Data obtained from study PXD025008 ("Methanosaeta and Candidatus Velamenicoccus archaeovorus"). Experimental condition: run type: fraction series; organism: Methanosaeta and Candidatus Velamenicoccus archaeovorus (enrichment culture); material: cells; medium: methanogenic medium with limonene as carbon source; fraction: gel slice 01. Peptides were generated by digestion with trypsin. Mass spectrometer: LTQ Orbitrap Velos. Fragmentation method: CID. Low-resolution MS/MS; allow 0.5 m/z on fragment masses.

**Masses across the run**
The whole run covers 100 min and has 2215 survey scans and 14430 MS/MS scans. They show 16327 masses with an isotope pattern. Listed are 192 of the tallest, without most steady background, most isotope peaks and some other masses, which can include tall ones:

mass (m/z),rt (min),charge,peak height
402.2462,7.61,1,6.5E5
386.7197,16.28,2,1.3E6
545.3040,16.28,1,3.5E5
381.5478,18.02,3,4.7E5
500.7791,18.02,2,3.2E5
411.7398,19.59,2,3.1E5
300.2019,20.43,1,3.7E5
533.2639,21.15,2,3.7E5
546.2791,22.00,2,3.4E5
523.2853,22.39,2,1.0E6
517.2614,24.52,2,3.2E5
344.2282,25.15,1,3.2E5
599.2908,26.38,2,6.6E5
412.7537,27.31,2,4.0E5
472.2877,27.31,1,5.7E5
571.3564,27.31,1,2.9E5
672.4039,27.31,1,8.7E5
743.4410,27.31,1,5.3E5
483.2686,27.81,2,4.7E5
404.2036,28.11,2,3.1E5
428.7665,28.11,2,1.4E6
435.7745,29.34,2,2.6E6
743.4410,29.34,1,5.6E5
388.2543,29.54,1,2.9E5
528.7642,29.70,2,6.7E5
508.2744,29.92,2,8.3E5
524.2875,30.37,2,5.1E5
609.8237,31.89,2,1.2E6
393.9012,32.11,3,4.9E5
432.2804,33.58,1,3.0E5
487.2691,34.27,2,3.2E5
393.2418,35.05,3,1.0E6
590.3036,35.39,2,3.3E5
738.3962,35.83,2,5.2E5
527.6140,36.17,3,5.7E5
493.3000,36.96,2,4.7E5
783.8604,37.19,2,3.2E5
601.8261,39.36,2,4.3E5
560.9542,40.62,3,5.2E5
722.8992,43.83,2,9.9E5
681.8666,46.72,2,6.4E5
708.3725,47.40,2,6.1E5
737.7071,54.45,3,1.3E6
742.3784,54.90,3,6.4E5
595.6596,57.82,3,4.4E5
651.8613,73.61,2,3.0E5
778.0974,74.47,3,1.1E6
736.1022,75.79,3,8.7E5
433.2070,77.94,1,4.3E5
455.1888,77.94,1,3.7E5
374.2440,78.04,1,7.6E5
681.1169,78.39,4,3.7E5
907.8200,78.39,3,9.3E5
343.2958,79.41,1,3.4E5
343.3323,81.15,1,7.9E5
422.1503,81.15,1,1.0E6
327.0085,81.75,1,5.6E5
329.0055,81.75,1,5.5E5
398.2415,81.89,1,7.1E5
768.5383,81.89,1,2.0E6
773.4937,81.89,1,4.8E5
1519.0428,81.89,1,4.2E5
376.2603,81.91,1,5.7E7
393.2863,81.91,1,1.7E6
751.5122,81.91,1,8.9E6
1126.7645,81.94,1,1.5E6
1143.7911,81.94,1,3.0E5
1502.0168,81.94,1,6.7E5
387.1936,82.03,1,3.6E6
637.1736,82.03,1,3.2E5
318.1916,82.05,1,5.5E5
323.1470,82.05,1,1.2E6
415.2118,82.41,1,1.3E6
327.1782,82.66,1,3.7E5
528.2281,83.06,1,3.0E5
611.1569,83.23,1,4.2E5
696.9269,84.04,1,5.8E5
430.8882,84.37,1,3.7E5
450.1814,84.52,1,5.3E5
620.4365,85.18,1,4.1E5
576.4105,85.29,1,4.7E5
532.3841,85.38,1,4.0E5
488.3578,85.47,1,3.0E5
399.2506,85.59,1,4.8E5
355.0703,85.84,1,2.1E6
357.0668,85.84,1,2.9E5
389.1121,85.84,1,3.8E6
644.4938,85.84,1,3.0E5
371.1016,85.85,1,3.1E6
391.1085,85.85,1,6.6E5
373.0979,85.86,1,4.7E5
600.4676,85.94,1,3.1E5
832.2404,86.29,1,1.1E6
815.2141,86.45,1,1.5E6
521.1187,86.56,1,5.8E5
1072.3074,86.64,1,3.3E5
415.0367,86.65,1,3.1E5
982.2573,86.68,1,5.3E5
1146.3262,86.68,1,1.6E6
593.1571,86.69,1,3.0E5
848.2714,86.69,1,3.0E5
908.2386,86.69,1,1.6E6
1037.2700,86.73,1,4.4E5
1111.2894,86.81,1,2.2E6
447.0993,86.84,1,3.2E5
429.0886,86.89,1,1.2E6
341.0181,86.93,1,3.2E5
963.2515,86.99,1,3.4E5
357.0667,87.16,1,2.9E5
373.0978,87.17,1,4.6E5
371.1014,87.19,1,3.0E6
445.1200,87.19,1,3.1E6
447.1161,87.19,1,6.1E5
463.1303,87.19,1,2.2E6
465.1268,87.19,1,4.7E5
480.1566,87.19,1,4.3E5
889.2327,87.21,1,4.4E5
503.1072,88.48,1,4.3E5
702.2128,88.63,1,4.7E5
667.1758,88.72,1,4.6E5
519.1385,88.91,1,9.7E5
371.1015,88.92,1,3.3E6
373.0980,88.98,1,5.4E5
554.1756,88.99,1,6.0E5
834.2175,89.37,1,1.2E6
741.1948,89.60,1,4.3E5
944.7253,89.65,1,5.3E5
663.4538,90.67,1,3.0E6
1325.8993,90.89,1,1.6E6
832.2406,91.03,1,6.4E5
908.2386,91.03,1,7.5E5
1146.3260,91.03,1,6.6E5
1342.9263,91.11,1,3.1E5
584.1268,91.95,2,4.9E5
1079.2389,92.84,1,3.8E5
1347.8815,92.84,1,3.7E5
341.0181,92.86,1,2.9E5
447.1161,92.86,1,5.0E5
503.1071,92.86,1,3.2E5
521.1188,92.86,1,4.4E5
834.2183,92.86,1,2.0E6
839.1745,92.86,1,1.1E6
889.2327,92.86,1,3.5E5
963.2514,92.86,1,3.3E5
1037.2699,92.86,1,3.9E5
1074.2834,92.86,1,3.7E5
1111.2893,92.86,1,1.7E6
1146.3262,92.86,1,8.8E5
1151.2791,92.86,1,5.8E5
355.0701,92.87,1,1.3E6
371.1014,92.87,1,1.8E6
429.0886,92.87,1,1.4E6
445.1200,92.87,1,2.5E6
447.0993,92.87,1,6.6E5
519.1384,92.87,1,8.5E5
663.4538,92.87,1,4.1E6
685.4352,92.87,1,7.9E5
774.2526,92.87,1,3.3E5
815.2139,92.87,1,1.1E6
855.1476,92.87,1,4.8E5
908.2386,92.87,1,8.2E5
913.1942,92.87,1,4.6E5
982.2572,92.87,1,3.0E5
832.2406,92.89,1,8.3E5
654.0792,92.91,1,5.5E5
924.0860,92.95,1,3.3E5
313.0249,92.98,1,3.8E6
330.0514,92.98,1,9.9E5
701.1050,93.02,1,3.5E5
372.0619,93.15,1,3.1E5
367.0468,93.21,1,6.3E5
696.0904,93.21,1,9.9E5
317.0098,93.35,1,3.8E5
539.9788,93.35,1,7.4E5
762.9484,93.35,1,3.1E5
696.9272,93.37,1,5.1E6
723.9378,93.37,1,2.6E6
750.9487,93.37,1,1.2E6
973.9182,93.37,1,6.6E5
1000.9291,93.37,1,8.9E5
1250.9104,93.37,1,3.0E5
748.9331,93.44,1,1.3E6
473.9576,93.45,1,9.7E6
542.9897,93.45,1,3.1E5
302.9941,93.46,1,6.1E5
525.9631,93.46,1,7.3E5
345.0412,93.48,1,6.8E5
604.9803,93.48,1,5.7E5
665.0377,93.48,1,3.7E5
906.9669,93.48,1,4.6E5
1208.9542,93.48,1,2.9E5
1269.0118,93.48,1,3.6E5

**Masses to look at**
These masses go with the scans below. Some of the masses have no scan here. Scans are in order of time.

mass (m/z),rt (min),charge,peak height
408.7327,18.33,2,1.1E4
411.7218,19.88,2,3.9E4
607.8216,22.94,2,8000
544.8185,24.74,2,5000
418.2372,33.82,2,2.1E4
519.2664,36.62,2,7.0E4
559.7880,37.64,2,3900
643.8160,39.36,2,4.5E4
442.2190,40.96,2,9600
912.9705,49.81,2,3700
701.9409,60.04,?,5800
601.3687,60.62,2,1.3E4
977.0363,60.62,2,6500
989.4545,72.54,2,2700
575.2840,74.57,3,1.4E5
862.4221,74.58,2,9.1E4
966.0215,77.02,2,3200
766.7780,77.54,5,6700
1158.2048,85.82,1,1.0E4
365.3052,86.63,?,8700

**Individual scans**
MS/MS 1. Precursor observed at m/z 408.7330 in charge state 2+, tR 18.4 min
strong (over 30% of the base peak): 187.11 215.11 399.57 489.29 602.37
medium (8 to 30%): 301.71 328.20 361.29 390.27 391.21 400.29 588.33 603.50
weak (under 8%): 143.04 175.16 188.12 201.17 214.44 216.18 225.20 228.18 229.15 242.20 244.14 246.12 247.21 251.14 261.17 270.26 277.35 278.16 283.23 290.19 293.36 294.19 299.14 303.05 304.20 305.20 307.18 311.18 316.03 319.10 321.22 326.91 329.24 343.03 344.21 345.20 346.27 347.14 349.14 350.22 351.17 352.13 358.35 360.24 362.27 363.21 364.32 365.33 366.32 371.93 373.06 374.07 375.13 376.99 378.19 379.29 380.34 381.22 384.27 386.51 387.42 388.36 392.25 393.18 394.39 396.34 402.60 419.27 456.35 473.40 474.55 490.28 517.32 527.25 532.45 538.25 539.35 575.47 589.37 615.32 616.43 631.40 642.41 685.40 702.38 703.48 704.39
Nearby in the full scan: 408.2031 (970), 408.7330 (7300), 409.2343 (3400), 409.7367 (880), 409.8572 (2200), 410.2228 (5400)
Peptide candidates:
#1 TLIQADR | near certain
Annotation:
m/z 175.16: y1
m/z 187.11: a2
m/z 215.11: b2
m/z 290.19: y2
m/z 301.71: y5++
m/z 328.20: b3
m/z 344.21: y3-NH3
m/z 361.29: y3
m/z 362.27: y3 isotope
m/z 399.57: p-H2O++
m/z 456.35: b4
m/z 489.29: y4
m/z 490.28: y4 isotope
m/z 602.37: y5
m/z 603.50: y5 isotope
m/z 642.41: b6

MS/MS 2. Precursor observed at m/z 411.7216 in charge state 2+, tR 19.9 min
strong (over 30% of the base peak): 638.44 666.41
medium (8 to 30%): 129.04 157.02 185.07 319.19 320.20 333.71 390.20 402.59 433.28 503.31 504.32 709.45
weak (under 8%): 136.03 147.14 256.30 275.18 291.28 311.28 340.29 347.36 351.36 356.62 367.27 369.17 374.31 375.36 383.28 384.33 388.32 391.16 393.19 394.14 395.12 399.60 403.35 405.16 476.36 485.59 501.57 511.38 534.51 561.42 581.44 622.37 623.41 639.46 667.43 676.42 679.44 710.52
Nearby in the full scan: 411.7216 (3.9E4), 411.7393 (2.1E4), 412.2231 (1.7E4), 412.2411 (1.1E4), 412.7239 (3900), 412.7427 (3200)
Peptide candidates:
#1 GVYLAGDK | near certain
Annotation:
m/z 129.04: a2 or y1-H2O
m/z 136.03: Y immonium
m/z 157.02: b2
m/z 319.19: y3
m/z 320.20: b3
m/z 333.71: y6++
m/z 390.20: y4
m/z 391.16: y4 isotope
m/z 402.59: p-H2O++
m/z 433.28: b4
m/z 503.31: y5
m/z 504.32: b5
m/z 561.42: b6
m/z 666.41: y6
m/z 667.43: y6 isotope

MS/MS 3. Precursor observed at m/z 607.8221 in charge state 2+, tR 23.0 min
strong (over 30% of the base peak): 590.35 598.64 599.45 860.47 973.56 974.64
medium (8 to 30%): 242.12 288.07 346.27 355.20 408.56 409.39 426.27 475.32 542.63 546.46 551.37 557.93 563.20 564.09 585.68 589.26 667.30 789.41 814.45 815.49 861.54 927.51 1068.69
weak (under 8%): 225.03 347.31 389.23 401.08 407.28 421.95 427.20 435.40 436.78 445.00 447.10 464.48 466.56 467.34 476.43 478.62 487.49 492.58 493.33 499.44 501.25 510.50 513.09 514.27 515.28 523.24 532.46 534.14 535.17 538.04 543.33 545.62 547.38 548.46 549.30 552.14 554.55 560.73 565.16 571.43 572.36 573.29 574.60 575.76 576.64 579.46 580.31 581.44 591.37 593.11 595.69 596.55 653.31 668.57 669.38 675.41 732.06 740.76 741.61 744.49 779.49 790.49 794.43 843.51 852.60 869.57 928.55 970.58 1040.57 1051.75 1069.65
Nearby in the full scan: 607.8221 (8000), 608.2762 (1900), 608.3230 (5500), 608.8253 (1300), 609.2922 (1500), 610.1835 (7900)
Peptide candidates:
#1 IQIANEAEAQK | near certain
Annotation:
m/z 242.12: b2
m/z 346.27: y3
m/z 355.20: b3
m/z 426.27: b4
m/z 475.32: y4
m/z 476.43: y4 isotope
m/z 546.46: y5
m/z 547.38: y5 isotope
m/z 551.37: y10++
m/z 598.64: p-H2O++
m/z 669.38: b6
m/z 675.41: y6
m/z 789.41: y7
m/z 790.49: y7 isotope
m/z 860.47: y8
m/z 861.54: y8 isotope
m/z 869.57: b8
m/z 973.56: y9
m/z 974.64: y9 isotope
m/z 1068.69: b10
m/z 1069.65: b10 isotope

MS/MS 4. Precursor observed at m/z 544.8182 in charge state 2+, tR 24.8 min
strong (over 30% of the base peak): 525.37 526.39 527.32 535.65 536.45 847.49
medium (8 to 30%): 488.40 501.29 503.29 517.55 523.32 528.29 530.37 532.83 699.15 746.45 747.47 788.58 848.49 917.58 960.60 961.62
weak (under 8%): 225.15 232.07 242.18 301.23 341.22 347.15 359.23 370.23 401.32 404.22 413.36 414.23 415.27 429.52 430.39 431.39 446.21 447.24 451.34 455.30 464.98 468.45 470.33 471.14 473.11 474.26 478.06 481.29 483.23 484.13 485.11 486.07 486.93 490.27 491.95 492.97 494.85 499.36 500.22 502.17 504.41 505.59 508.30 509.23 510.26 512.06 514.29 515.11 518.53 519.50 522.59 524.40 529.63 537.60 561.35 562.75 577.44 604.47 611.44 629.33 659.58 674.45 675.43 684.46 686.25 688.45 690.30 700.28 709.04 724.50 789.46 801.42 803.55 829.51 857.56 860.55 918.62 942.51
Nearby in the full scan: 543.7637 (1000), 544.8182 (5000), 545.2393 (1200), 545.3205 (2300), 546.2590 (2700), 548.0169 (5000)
Peptide candidates:
#1 KLTSEELIR | very likely
Annotation:
m/z 225.15: b2-NH3
m/z 242.18: b2
m/z 401.32: y3
m/z 430.39: b4
m/z 530.37: y4
m/z 535.65: p-H2O++
m/z 688.45: b6
m/z 746.45: y6
m/z 747.47: y6 isotope
m/z 801.42: b7
m/z 829.51: y7-H2O
m/z 847.49: y7
m/z 848.49: y7 isotope
m/z 960.60: y8
m/z 961.62: y8 isotope

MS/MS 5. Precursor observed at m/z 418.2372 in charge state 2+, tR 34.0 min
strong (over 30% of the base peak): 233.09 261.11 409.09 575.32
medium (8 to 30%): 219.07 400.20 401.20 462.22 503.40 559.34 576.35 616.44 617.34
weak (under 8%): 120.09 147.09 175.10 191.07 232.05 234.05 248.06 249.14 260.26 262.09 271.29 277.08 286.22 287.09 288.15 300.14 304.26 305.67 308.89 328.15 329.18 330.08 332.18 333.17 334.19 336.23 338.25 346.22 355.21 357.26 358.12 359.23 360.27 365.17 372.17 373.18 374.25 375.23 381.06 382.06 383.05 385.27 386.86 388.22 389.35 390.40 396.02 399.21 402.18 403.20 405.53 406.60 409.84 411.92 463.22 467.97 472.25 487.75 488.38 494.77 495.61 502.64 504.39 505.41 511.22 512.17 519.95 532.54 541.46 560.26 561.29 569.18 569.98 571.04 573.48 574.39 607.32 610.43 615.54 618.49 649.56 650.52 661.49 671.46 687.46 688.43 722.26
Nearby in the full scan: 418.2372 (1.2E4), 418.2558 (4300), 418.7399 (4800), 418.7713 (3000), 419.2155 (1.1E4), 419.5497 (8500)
Peptide candidates:
#1 FILEASR | very likely
Annotation:
m/z 175.10: y1
m/z 233.09: a2
m/z 261.11: b2
m/z 262.09: y2
m/z 333.17: y3
m/z 374.25: b3
m/z 375.23: b3 isotope
m/z 409.09: p-H2O++
m/z 462.22: y4
m/z 463.22: y4 isotope
m/z 503.40: b4
m/z 504.39: b4 isotope
m/z 574.39: b5
m/z 575.32: y5
m/z 576.35: y5 isotope

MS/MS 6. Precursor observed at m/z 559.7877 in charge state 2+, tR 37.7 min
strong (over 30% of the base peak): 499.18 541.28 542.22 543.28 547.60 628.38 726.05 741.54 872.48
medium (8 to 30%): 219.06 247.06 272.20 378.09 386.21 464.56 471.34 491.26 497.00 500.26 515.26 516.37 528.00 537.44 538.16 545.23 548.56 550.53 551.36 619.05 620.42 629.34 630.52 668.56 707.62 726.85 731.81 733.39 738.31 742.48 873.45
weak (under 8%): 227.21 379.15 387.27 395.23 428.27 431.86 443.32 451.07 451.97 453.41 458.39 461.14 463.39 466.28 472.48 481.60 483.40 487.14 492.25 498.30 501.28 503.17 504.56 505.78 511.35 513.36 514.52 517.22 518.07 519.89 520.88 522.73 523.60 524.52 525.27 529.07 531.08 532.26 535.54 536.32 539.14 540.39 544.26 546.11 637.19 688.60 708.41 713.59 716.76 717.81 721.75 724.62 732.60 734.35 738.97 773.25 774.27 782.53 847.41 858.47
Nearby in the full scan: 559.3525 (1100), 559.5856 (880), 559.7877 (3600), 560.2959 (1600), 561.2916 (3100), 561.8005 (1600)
Peptide candidates:
#1 M[+15.9949]VMIEINPR | near certain
Annotation:
m/z 219.06: a2
m/z 247.06: b2
m/z 272.20: y2
m/z 378.09: b3
m/z 379.15: b3 isotope
m/z 386.21: y3
m/z 387.27: y3 isotope
m/z 491.26: b4
m/z 492.25: b4 isotope
m/z 499.18: y4
m/z 500.26: y4 isotope
m/z 620.42: b5
m/z 628.38: y5
m/z 629.34: y5 isotope
m/z 733.39: b6
m/z 741.54: y6
m/z 742.48: y6 isotope
m/z 847.41: b7
m/z 872.48: y7
m/z 873.45: y7 isotope

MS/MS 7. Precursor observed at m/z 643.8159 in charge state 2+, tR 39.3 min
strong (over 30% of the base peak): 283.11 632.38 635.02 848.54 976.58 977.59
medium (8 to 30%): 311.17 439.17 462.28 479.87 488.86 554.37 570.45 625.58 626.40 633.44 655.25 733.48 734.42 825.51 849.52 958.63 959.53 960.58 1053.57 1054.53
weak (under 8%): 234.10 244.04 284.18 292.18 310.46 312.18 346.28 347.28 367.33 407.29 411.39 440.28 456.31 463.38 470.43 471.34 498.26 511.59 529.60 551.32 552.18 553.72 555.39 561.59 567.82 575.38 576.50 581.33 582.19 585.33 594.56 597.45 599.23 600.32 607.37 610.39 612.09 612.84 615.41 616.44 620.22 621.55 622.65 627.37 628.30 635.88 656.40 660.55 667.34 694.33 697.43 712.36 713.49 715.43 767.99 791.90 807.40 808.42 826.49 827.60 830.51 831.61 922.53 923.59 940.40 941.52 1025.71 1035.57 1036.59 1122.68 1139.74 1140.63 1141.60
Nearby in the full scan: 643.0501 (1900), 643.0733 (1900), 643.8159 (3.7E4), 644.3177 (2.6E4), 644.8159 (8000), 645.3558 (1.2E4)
Peptide candidates:
#1 FYQDTGIDISK | near certain
Annotation:
m/z 234.10: y2
m/z 283.11: a2
m/z 311.17: b2
m/z 347.28: y3
m/z 439.17: b3
m/z 440.28: b3 isotope
m/z 462.28: y4
m/z 463.38: y4 isotope
m/z 479.87: y9-H2O++
m/z 488.86: y9++
m/z 554.37: b4
m/z 555.39: b4 isotope
m/z 570.45: y10++
m/z 575.38: y5
m/z 576.50: y5 isotope
m/z 632.38: y6
m/z 633.44: y6 isotope
m/z 635.02: p-H2O++
m/z 655.25: b5
m/z 656.40: b5 isotope
m/z 712.36: b6
m/z 733.48: y7
m/z 734.42: y7 isotope
m/z 807.40: b7-H2O
m/z 808.42: b7-NH3
m/z 825.51: b7
m/z 826.49: b7 isotope
m/z 830.51: y8-H2O
m/z 831.61: y8-H2O isotope
m/z 848.54: y8
m/z 849.52: y8 isotope
m/z 940.40: b8
m/z 941.52: b8 isotope
m/z 958.63: y9-H2O
m/z 959.53: y9-NH3
m/z 960.58: y9-NH3 isotope
m/z 976.58: y9
m/z 977.59: y9 isotope
m/z 1035.57: b9-H2O
m/z 1036.59: b9-NH3
m/z 1053.57: b9
m/z 1054.53: b9 isotope
m/z 1139.74: y10
m/z 1140.63: b10
m/z 1141.60: b10 isotope

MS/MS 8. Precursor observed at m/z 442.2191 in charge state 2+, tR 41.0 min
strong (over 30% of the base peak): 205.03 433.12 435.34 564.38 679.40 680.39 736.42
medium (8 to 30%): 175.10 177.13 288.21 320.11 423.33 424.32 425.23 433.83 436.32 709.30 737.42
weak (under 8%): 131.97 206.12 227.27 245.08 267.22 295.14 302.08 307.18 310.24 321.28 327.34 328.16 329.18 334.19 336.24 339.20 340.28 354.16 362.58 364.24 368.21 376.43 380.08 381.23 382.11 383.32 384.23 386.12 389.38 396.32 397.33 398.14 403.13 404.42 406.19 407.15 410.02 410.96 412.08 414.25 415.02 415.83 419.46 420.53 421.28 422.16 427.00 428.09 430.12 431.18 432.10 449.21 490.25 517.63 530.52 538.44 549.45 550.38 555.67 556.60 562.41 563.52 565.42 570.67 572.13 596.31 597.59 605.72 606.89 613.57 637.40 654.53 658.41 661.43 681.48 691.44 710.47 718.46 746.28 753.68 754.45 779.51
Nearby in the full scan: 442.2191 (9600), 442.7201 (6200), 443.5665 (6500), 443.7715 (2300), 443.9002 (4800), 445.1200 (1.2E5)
Peptide candidates:
#1 FGDEFIR | near certain
Annotation:
m/z 175.10: y1
m/z 177.13: a2
m/z 205.03: b2
m/z 288.21: y2
m/z 302.08: b3-H2O
m/z 320.11: b3
m/z 431.18: b4-H2O
m/z 433.12: p-H2O++
m/z 435.34: y3
m/z 436.32: y3 isotope
m/z 449.21: b4
m/z 564.38: y4
m/z 565.42: y4 isotope
m/z 596.31: b5
m/z 679.40: y5
m/z 680.39: y5 isotope
m/z 709.30: b6
m/z 710.47: b6 isotope
m/z 736.42: y6
m/z 737.42: y6 isotope

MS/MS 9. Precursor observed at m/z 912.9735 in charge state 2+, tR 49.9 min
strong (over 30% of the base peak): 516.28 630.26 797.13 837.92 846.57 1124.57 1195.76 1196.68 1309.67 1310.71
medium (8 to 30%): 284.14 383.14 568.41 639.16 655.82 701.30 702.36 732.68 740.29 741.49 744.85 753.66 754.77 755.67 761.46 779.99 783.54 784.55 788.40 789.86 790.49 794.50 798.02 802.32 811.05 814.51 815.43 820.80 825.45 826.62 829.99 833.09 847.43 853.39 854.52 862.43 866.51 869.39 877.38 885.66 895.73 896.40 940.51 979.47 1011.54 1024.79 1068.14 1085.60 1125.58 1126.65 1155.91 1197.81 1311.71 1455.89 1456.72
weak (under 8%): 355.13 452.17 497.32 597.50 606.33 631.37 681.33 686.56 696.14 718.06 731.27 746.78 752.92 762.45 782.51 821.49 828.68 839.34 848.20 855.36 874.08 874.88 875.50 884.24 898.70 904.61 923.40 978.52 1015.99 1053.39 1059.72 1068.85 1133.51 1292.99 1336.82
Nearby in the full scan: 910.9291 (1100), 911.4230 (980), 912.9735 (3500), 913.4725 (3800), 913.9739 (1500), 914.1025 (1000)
Peptide candidates:
#1 ALGKPTGDLSALANPDAVD | near certain
Annotation:
m/z 516.28: y5
m/z 568.41: b6
m/z 597.50: a7
m/z 630.26: y6
m/z 631.37: y6 isotope
m/z 701.30: y7
m/z 702.36: y7 isotope
m/z 740.29: b8
m/z 797.13: b17++
m/z 814.51: y8
m/z 825.45: a9
m/z 846.57: b18++
m/z 853.39: b9
m/z 854.52: b9 isotope
m/z 923.40: b10-NH3
m/z 940.51: b10
m/z 1011.54: b11
m/z 1085.60: y11
m/z 1124.57: b12
m/z 1125.58: b12 isotope
m/z 1195.76: b13
m/z 1196.68: b13 isotope
m/z 1309.67: b14
m/z 1310.71: b14 isotope

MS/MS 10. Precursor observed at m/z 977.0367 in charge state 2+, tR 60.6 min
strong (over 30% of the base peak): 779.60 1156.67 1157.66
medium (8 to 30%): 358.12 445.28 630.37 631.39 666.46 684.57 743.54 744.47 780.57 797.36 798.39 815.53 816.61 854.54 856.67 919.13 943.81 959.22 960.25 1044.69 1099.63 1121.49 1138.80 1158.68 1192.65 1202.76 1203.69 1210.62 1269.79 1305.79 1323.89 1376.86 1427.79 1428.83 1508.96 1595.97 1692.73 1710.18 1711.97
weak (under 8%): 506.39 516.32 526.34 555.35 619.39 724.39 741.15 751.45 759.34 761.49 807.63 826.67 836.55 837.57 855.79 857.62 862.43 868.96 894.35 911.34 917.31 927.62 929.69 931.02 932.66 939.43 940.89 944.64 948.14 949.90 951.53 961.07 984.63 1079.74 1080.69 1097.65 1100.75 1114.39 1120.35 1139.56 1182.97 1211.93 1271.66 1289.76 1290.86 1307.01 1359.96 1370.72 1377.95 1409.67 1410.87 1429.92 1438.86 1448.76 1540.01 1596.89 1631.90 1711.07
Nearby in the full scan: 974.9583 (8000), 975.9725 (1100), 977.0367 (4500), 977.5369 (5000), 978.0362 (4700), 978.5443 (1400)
Peptide candidates:
#1 VLELAGTIGDGALINASNPK | near certain
Annotation:
m/z 445.28: y4
m/z 516.32: y5
m/z 526.34: b5
m/z 555.35: a6
m/z 630.37: y6
m/z 631.39: y6 isotope
m/z 666.46: b7-H2O
m/z 684.57: b7
m/z 743.54: y7
m/z 744.47: y7 isotope
m/z 779.60: b8-H2O
m/z 780.57: b8-H2O isotope
m/z 836.55: b9-H2O
m/z 854.54: b9
m/z 856.67: y8
m/z 857.62: y8 isotope
m/z 927.62: y9
m/z 951.53: b10-H2O
m/z 984.63: y10
m/z 1079.74: b12-H2O
m/z 1097.65: b12
m/z 1099.63: y11
m/z 1100.75: y11 isotope
m/z 1156.67: y12
m/z 1157.66: y12 isotope
m/z 1192.65: b13-H2O
m/z 1210.62: b13
m/z 1269.79: y13
m/z 1305.79: b14-H2O
m/z 1323.89: b14
m/z 1370.72: y14
m/z 1427.79: y15
m/z 1428.83: y15 isotope
m/z 1508.96: b16
m/z 1595.97: b17
m/z 1596.89: b17 isotope

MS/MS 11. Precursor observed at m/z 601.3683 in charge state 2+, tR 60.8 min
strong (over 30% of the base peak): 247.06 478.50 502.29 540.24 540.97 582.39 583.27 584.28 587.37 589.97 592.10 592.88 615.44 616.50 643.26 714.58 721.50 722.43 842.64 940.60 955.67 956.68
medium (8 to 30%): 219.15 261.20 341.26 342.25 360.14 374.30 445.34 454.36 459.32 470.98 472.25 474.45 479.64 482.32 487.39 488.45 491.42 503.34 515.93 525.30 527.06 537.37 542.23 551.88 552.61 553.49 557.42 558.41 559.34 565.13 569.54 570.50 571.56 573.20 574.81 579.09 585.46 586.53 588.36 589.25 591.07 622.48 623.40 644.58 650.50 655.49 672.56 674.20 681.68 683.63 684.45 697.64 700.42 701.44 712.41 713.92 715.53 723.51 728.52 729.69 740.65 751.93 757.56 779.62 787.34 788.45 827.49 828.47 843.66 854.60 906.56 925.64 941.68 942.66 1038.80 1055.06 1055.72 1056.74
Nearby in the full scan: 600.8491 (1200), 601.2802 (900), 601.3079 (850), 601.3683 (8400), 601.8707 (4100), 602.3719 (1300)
Peptide candidates:
#1 VFINLIGNAIK | near certain
Annotation:
m/z 219.15: a2
m/z 247.06: b2
m/z 342.25: b3-H2O
m/z 445.34: y4
m/z 478.50: y9++
m/z 502.29: y5
m/z 503.34: y5 isotope
m/z 551.88: y10++
m/z 587.37: b5
m/z 588.36: b5 isotope
m/z 592.10: p-H2O++
m/z 615.44: y6
m/z 616.50: y6 isotope
m/z 700.42: b6
m/z 701.44: b6 isotope
m/z 728.52: y7
m/z 729.69: y7 isotope
m/z 757.56: b7
m/z 842.64: y8
m/z 843.66: y8 isotope
m/z 955.67: y9
m/z 956.68: y9 isotope
m/z 1055.72: b10
m/z 1056.74: b10 isotope

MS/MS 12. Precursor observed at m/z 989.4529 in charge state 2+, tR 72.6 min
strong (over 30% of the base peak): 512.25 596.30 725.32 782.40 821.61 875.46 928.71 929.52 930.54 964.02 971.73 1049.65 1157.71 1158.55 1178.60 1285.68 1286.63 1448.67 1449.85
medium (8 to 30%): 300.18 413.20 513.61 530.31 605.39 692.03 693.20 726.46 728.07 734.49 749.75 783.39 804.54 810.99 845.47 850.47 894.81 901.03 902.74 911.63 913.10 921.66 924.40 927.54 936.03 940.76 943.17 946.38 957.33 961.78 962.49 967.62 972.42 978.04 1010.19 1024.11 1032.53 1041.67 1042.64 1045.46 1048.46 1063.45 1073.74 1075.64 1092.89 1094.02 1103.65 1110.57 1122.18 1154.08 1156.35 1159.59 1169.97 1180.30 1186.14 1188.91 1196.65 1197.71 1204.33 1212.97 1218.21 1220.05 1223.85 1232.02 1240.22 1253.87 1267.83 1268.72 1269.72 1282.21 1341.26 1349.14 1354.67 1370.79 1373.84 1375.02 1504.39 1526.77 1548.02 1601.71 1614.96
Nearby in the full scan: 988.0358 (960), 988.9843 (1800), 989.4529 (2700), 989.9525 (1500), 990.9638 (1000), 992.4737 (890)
Peptide candidates:
#1 EVSDVYQDIFGEGSFTGK | near certain
Annotation:
m/z 413.20: b4-H2O
m/z 512.25: b5-H2O
m/z 530.31: b5
m/z 596.30: y6
m/z 693.20: b6
m/z 725.32: y7
m/z 726.46: y7 isotope
m/z 782.40: y8
m/z 783.39: y8 isotope
m/z 804.54: b7-NH3
m/z 821.61: b7
m/z 875.46: y16++
m/z 929.52: y9
m/z 930.54: y9 isotope
m/z 1032.53: b9-NH3
m/z 1049.65: b9
m/z 1157.71: y11
m/z 1158.55: y11 isotope
m/z 1178.60: b10-H2O
m/z 1196.65: b10
m/z 1285.68: y12
m/z 1286.63: y12 isotope
m/z 1448.67: y13
m/z 1449.85: y13 isotope
m/z 1526.77: b14

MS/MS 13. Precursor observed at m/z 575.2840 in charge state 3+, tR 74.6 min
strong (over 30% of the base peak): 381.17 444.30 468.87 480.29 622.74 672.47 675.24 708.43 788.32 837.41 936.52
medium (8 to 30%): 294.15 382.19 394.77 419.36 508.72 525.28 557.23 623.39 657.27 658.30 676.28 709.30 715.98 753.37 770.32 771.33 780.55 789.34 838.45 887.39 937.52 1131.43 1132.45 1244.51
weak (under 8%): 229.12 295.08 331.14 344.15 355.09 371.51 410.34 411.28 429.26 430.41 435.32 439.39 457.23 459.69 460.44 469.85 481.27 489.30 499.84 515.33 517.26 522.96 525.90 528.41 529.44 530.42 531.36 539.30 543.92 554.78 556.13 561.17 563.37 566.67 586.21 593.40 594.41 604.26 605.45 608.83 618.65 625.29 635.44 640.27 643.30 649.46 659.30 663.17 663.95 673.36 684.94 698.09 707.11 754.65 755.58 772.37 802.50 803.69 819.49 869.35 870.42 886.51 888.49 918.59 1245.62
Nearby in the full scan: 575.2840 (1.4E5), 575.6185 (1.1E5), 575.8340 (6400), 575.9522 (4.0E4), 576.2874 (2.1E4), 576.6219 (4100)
Peptide candidates:
#1 TNDSADAIVEDLVSFK | near certain
Annotation:
m/z 294.15: y2
m/z 331.14: b3
m/z 381.17: y3
m/z 382.19: y3 isotope
m/z 394.77: b8++
m/z 419.36: y7++
m/z 444.30: b9++
m/z 468.87: y8++
m/z 480.29: y4
m/z 481.27: y4 isotope
m/z 489.30: b5
m/z 508.72: b10++
m/z 525.28: y9++
m/z 557.23: b11-H2O++
m/z 593.40: y5
m/z 594.41: y5 isotope
m/z 604.26: b6
m/z 605.45: b6 isotope
m/z 622.74: b12++
m/z 657.27: b7-H2O
m/z 658.30: b7-NH3
m/z 659.30: b7-NH3 isotope
m/z 672.47: b13++
m/z 675.24: b7
m/z 676.28: b7 isotope
m/z 708.43: y6
m/z 709.30: y6 isotope
m/z 715.98: b14++
m/z 770.32: b8-H2O
m/z 771.33: b8-NH3
m/z 772.37: b8-NH3 isotope
m/z 780.55: b15-H2O++
m/z 788.32: b8
m/z 819.49: y7-H2O
m/z 837.41: y7
m/z 838.45: y7 isotope
m/z 869.35: b9-H2O
m/z 887.39: b9
m/z 888.49: b9 isotope
m/z 936.52: y8
m/z 937.52: y8 isotope
m/z 1131.43: b11
m/z 1132.45: b11 isotope
m/z 1244.51: b12
m/z 1245.62: b12 isotope

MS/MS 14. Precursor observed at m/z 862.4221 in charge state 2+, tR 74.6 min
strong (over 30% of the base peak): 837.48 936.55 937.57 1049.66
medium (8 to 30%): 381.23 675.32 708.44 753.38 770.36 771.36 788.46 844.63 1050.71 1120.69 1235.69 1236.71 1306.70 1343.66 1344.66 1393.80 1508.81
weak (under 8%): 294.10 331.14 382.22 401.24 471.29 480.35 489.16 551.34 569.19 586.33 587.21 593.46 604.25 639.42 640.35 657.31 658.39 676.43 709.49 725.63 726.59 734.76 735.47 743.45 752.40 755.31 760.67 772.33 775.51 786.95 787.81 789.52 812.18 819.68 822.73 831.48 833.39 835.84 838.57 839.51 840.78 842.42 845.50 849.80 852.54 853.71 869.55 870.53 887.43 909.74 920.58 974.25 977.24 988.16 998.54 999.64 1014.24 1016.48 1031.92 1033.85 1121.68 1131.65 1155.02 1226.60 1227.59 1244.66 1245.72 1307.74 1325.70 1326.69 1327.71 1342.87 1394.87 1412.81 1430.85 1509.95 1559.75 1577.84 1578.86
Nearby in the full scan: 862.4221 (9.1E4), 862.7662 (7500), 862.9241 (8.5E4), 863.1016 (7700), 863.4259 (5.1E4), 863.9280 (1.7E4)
Same neutral mass as scan 13, in a different charge state and at about the same time. The peaks in common include scan 13's b11, b12, y3, y4, y5, y6, y7 and y8.
Peptide candidates:
#1 TNDSADAIVEDLVSFK | near certain
Annotation:
m/z 331.14: b3
m/z 381.23: y3
m/z 382.22: y3 isotope
m/z 471.29: b5-H2O
m/z 480.35: y4
m/z 489.16: b5
m/z 586.33: b6-H2O
m/z 593.46: y5
m/z 604.25: b6
m/z 657.31: b7-H2O
m/z 675.32: b7
m/z 676.43: b7 isotope
m/z 708.44: y6
m/z 709.49: y6 isotope
m/z 770.36: b8-H2O
m/z 771.36: b8-NH3
m/z 772.33: b8-NH3 isotope
m/z 788.46: b8
m/z 789.52: b8 isotope
m/z 837.48: y7
m/z 838.57: y7 isotope
m/z 887.43: b9
m/z 936.55: y8
m/z 937.57: y8 isotope
m/z 998.54: b10-H2O
m/z 1016.48: b10
m/z 1049.66: y9
m/z 1050.71: y9 isotope
m/z 1120.69: y10
m/z 1121.68: y10 isotope
m/z 1131.65: b11
m/z 1227.59: b12-NH3
m/z 1235.69: y11
m/z 1236.71: y11 isotope
m/z 1244.66: b12
m/z 1245.72: b12 isotope
m/z 1306.70: y12
m/z 1307.74: y12 isotope
m/z 1325.70: b13-H2O
m/z 1343.66: b13
m/z 1344.66: b13 isotope
m/z 1393.80: y13
m/z 1394.87: y13 isotope
m/z 1412.81: b14-H2O
m/z 1508.81: y14
m/z 1509.95: y14 isotope

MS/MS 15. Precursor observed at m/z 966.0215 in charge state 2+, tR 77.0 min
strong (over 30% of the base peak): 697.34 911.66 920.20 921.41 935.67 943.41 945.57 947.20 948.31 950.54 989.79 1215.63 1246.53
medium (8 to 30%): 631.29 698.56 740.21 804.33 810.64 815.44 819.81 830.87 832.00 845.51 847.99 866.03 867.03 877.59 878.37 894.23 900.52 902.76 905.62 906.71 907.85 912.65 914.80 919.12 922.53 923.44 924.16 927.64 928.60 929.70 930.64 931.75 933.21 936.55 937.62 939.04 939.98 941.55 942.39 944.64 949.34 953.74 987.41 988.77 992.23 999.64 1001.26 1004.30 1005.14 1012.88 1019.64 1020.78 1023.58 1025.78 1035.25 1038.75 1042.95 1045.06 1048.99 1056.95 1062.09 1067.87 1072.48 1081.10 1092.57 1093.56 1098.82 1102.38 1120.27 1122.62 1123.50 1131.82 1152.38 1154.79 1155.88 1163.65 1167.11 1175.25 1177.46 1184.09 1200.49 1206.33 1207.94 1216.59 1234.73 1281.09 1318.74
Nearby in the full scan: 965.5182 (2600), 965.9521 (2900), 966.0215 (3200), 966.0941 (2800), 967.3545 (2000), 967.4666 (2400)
Peptide candidates: no peptide assigned

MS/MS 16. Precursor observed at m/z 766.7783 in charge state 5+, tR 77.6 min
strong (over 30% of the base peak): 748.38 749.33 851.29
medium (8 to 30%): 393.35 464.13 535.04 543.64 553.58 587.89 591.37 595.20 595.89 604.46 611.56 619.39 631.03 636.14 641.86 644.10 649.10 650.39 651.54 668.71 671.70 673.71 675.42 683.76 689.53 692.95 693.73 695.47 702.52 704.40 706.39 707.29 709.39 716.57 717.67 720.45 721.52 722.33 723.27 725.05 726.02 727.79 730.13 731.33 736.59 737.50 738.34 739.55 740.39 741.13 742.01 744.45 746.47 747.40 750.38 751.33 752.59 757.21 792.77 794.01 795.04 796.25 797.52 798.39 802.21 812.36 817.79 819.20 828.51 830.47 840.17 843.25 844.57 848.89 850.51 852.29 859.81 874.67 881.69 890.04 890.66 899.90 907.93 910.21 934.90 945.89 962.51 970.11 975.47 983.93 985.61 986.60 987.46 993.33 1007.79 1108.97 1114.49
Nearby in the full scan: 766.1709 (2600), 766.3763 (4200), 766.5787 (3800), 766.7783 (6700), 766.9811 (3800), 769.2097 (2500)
Peptide candidates:
#1 LEAASTYDAAITSVASATTFSLVEQFDIGAFDAAM[+15.9949]VK picked at isotope +2 | very likely
Annotation:
m/z 393.35: y3
m/z 650.39: y6
m/z 651.54: y6 isotope
m/z 797.52: y7
m/z 798.39: y7 isotope
m/z 851.29: b8
m/z 852.29: b8 isotope

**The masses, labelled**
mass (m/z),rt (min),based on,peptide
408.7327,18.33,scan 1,TLIQADR
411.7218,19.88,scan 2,GVYLAGDK
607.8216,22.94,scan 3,IQIANEAEAQK
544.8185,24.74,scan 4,KLTSEELIR
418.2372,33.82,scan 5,FILEASR
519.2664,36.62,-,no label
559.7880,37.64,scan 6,M[+15.9949]VMIEINPR
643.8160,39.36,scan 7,FYQDTGIDISK
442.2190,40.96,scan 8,FGDEFIR
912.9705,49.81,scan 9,ALGKPTGDLSALANPDAVD
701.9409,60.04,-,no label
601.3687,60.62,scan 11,VFINLIGNAIK
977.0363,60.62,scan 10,VLELAGTIGDGALINASNPK
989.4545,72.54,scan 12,EVSDVYQDIFGEGSFTGK
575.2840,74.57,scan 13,TNDSADAIVEDLVSFK
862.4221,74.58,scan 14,TNDSADAIVEDLVSFK
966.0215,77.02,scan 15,no label
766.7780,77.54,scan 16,LEAASTYDAAITSVASATTFSLVEQFDIGAFDAAM[+15.9949]VK picked at isotope +2
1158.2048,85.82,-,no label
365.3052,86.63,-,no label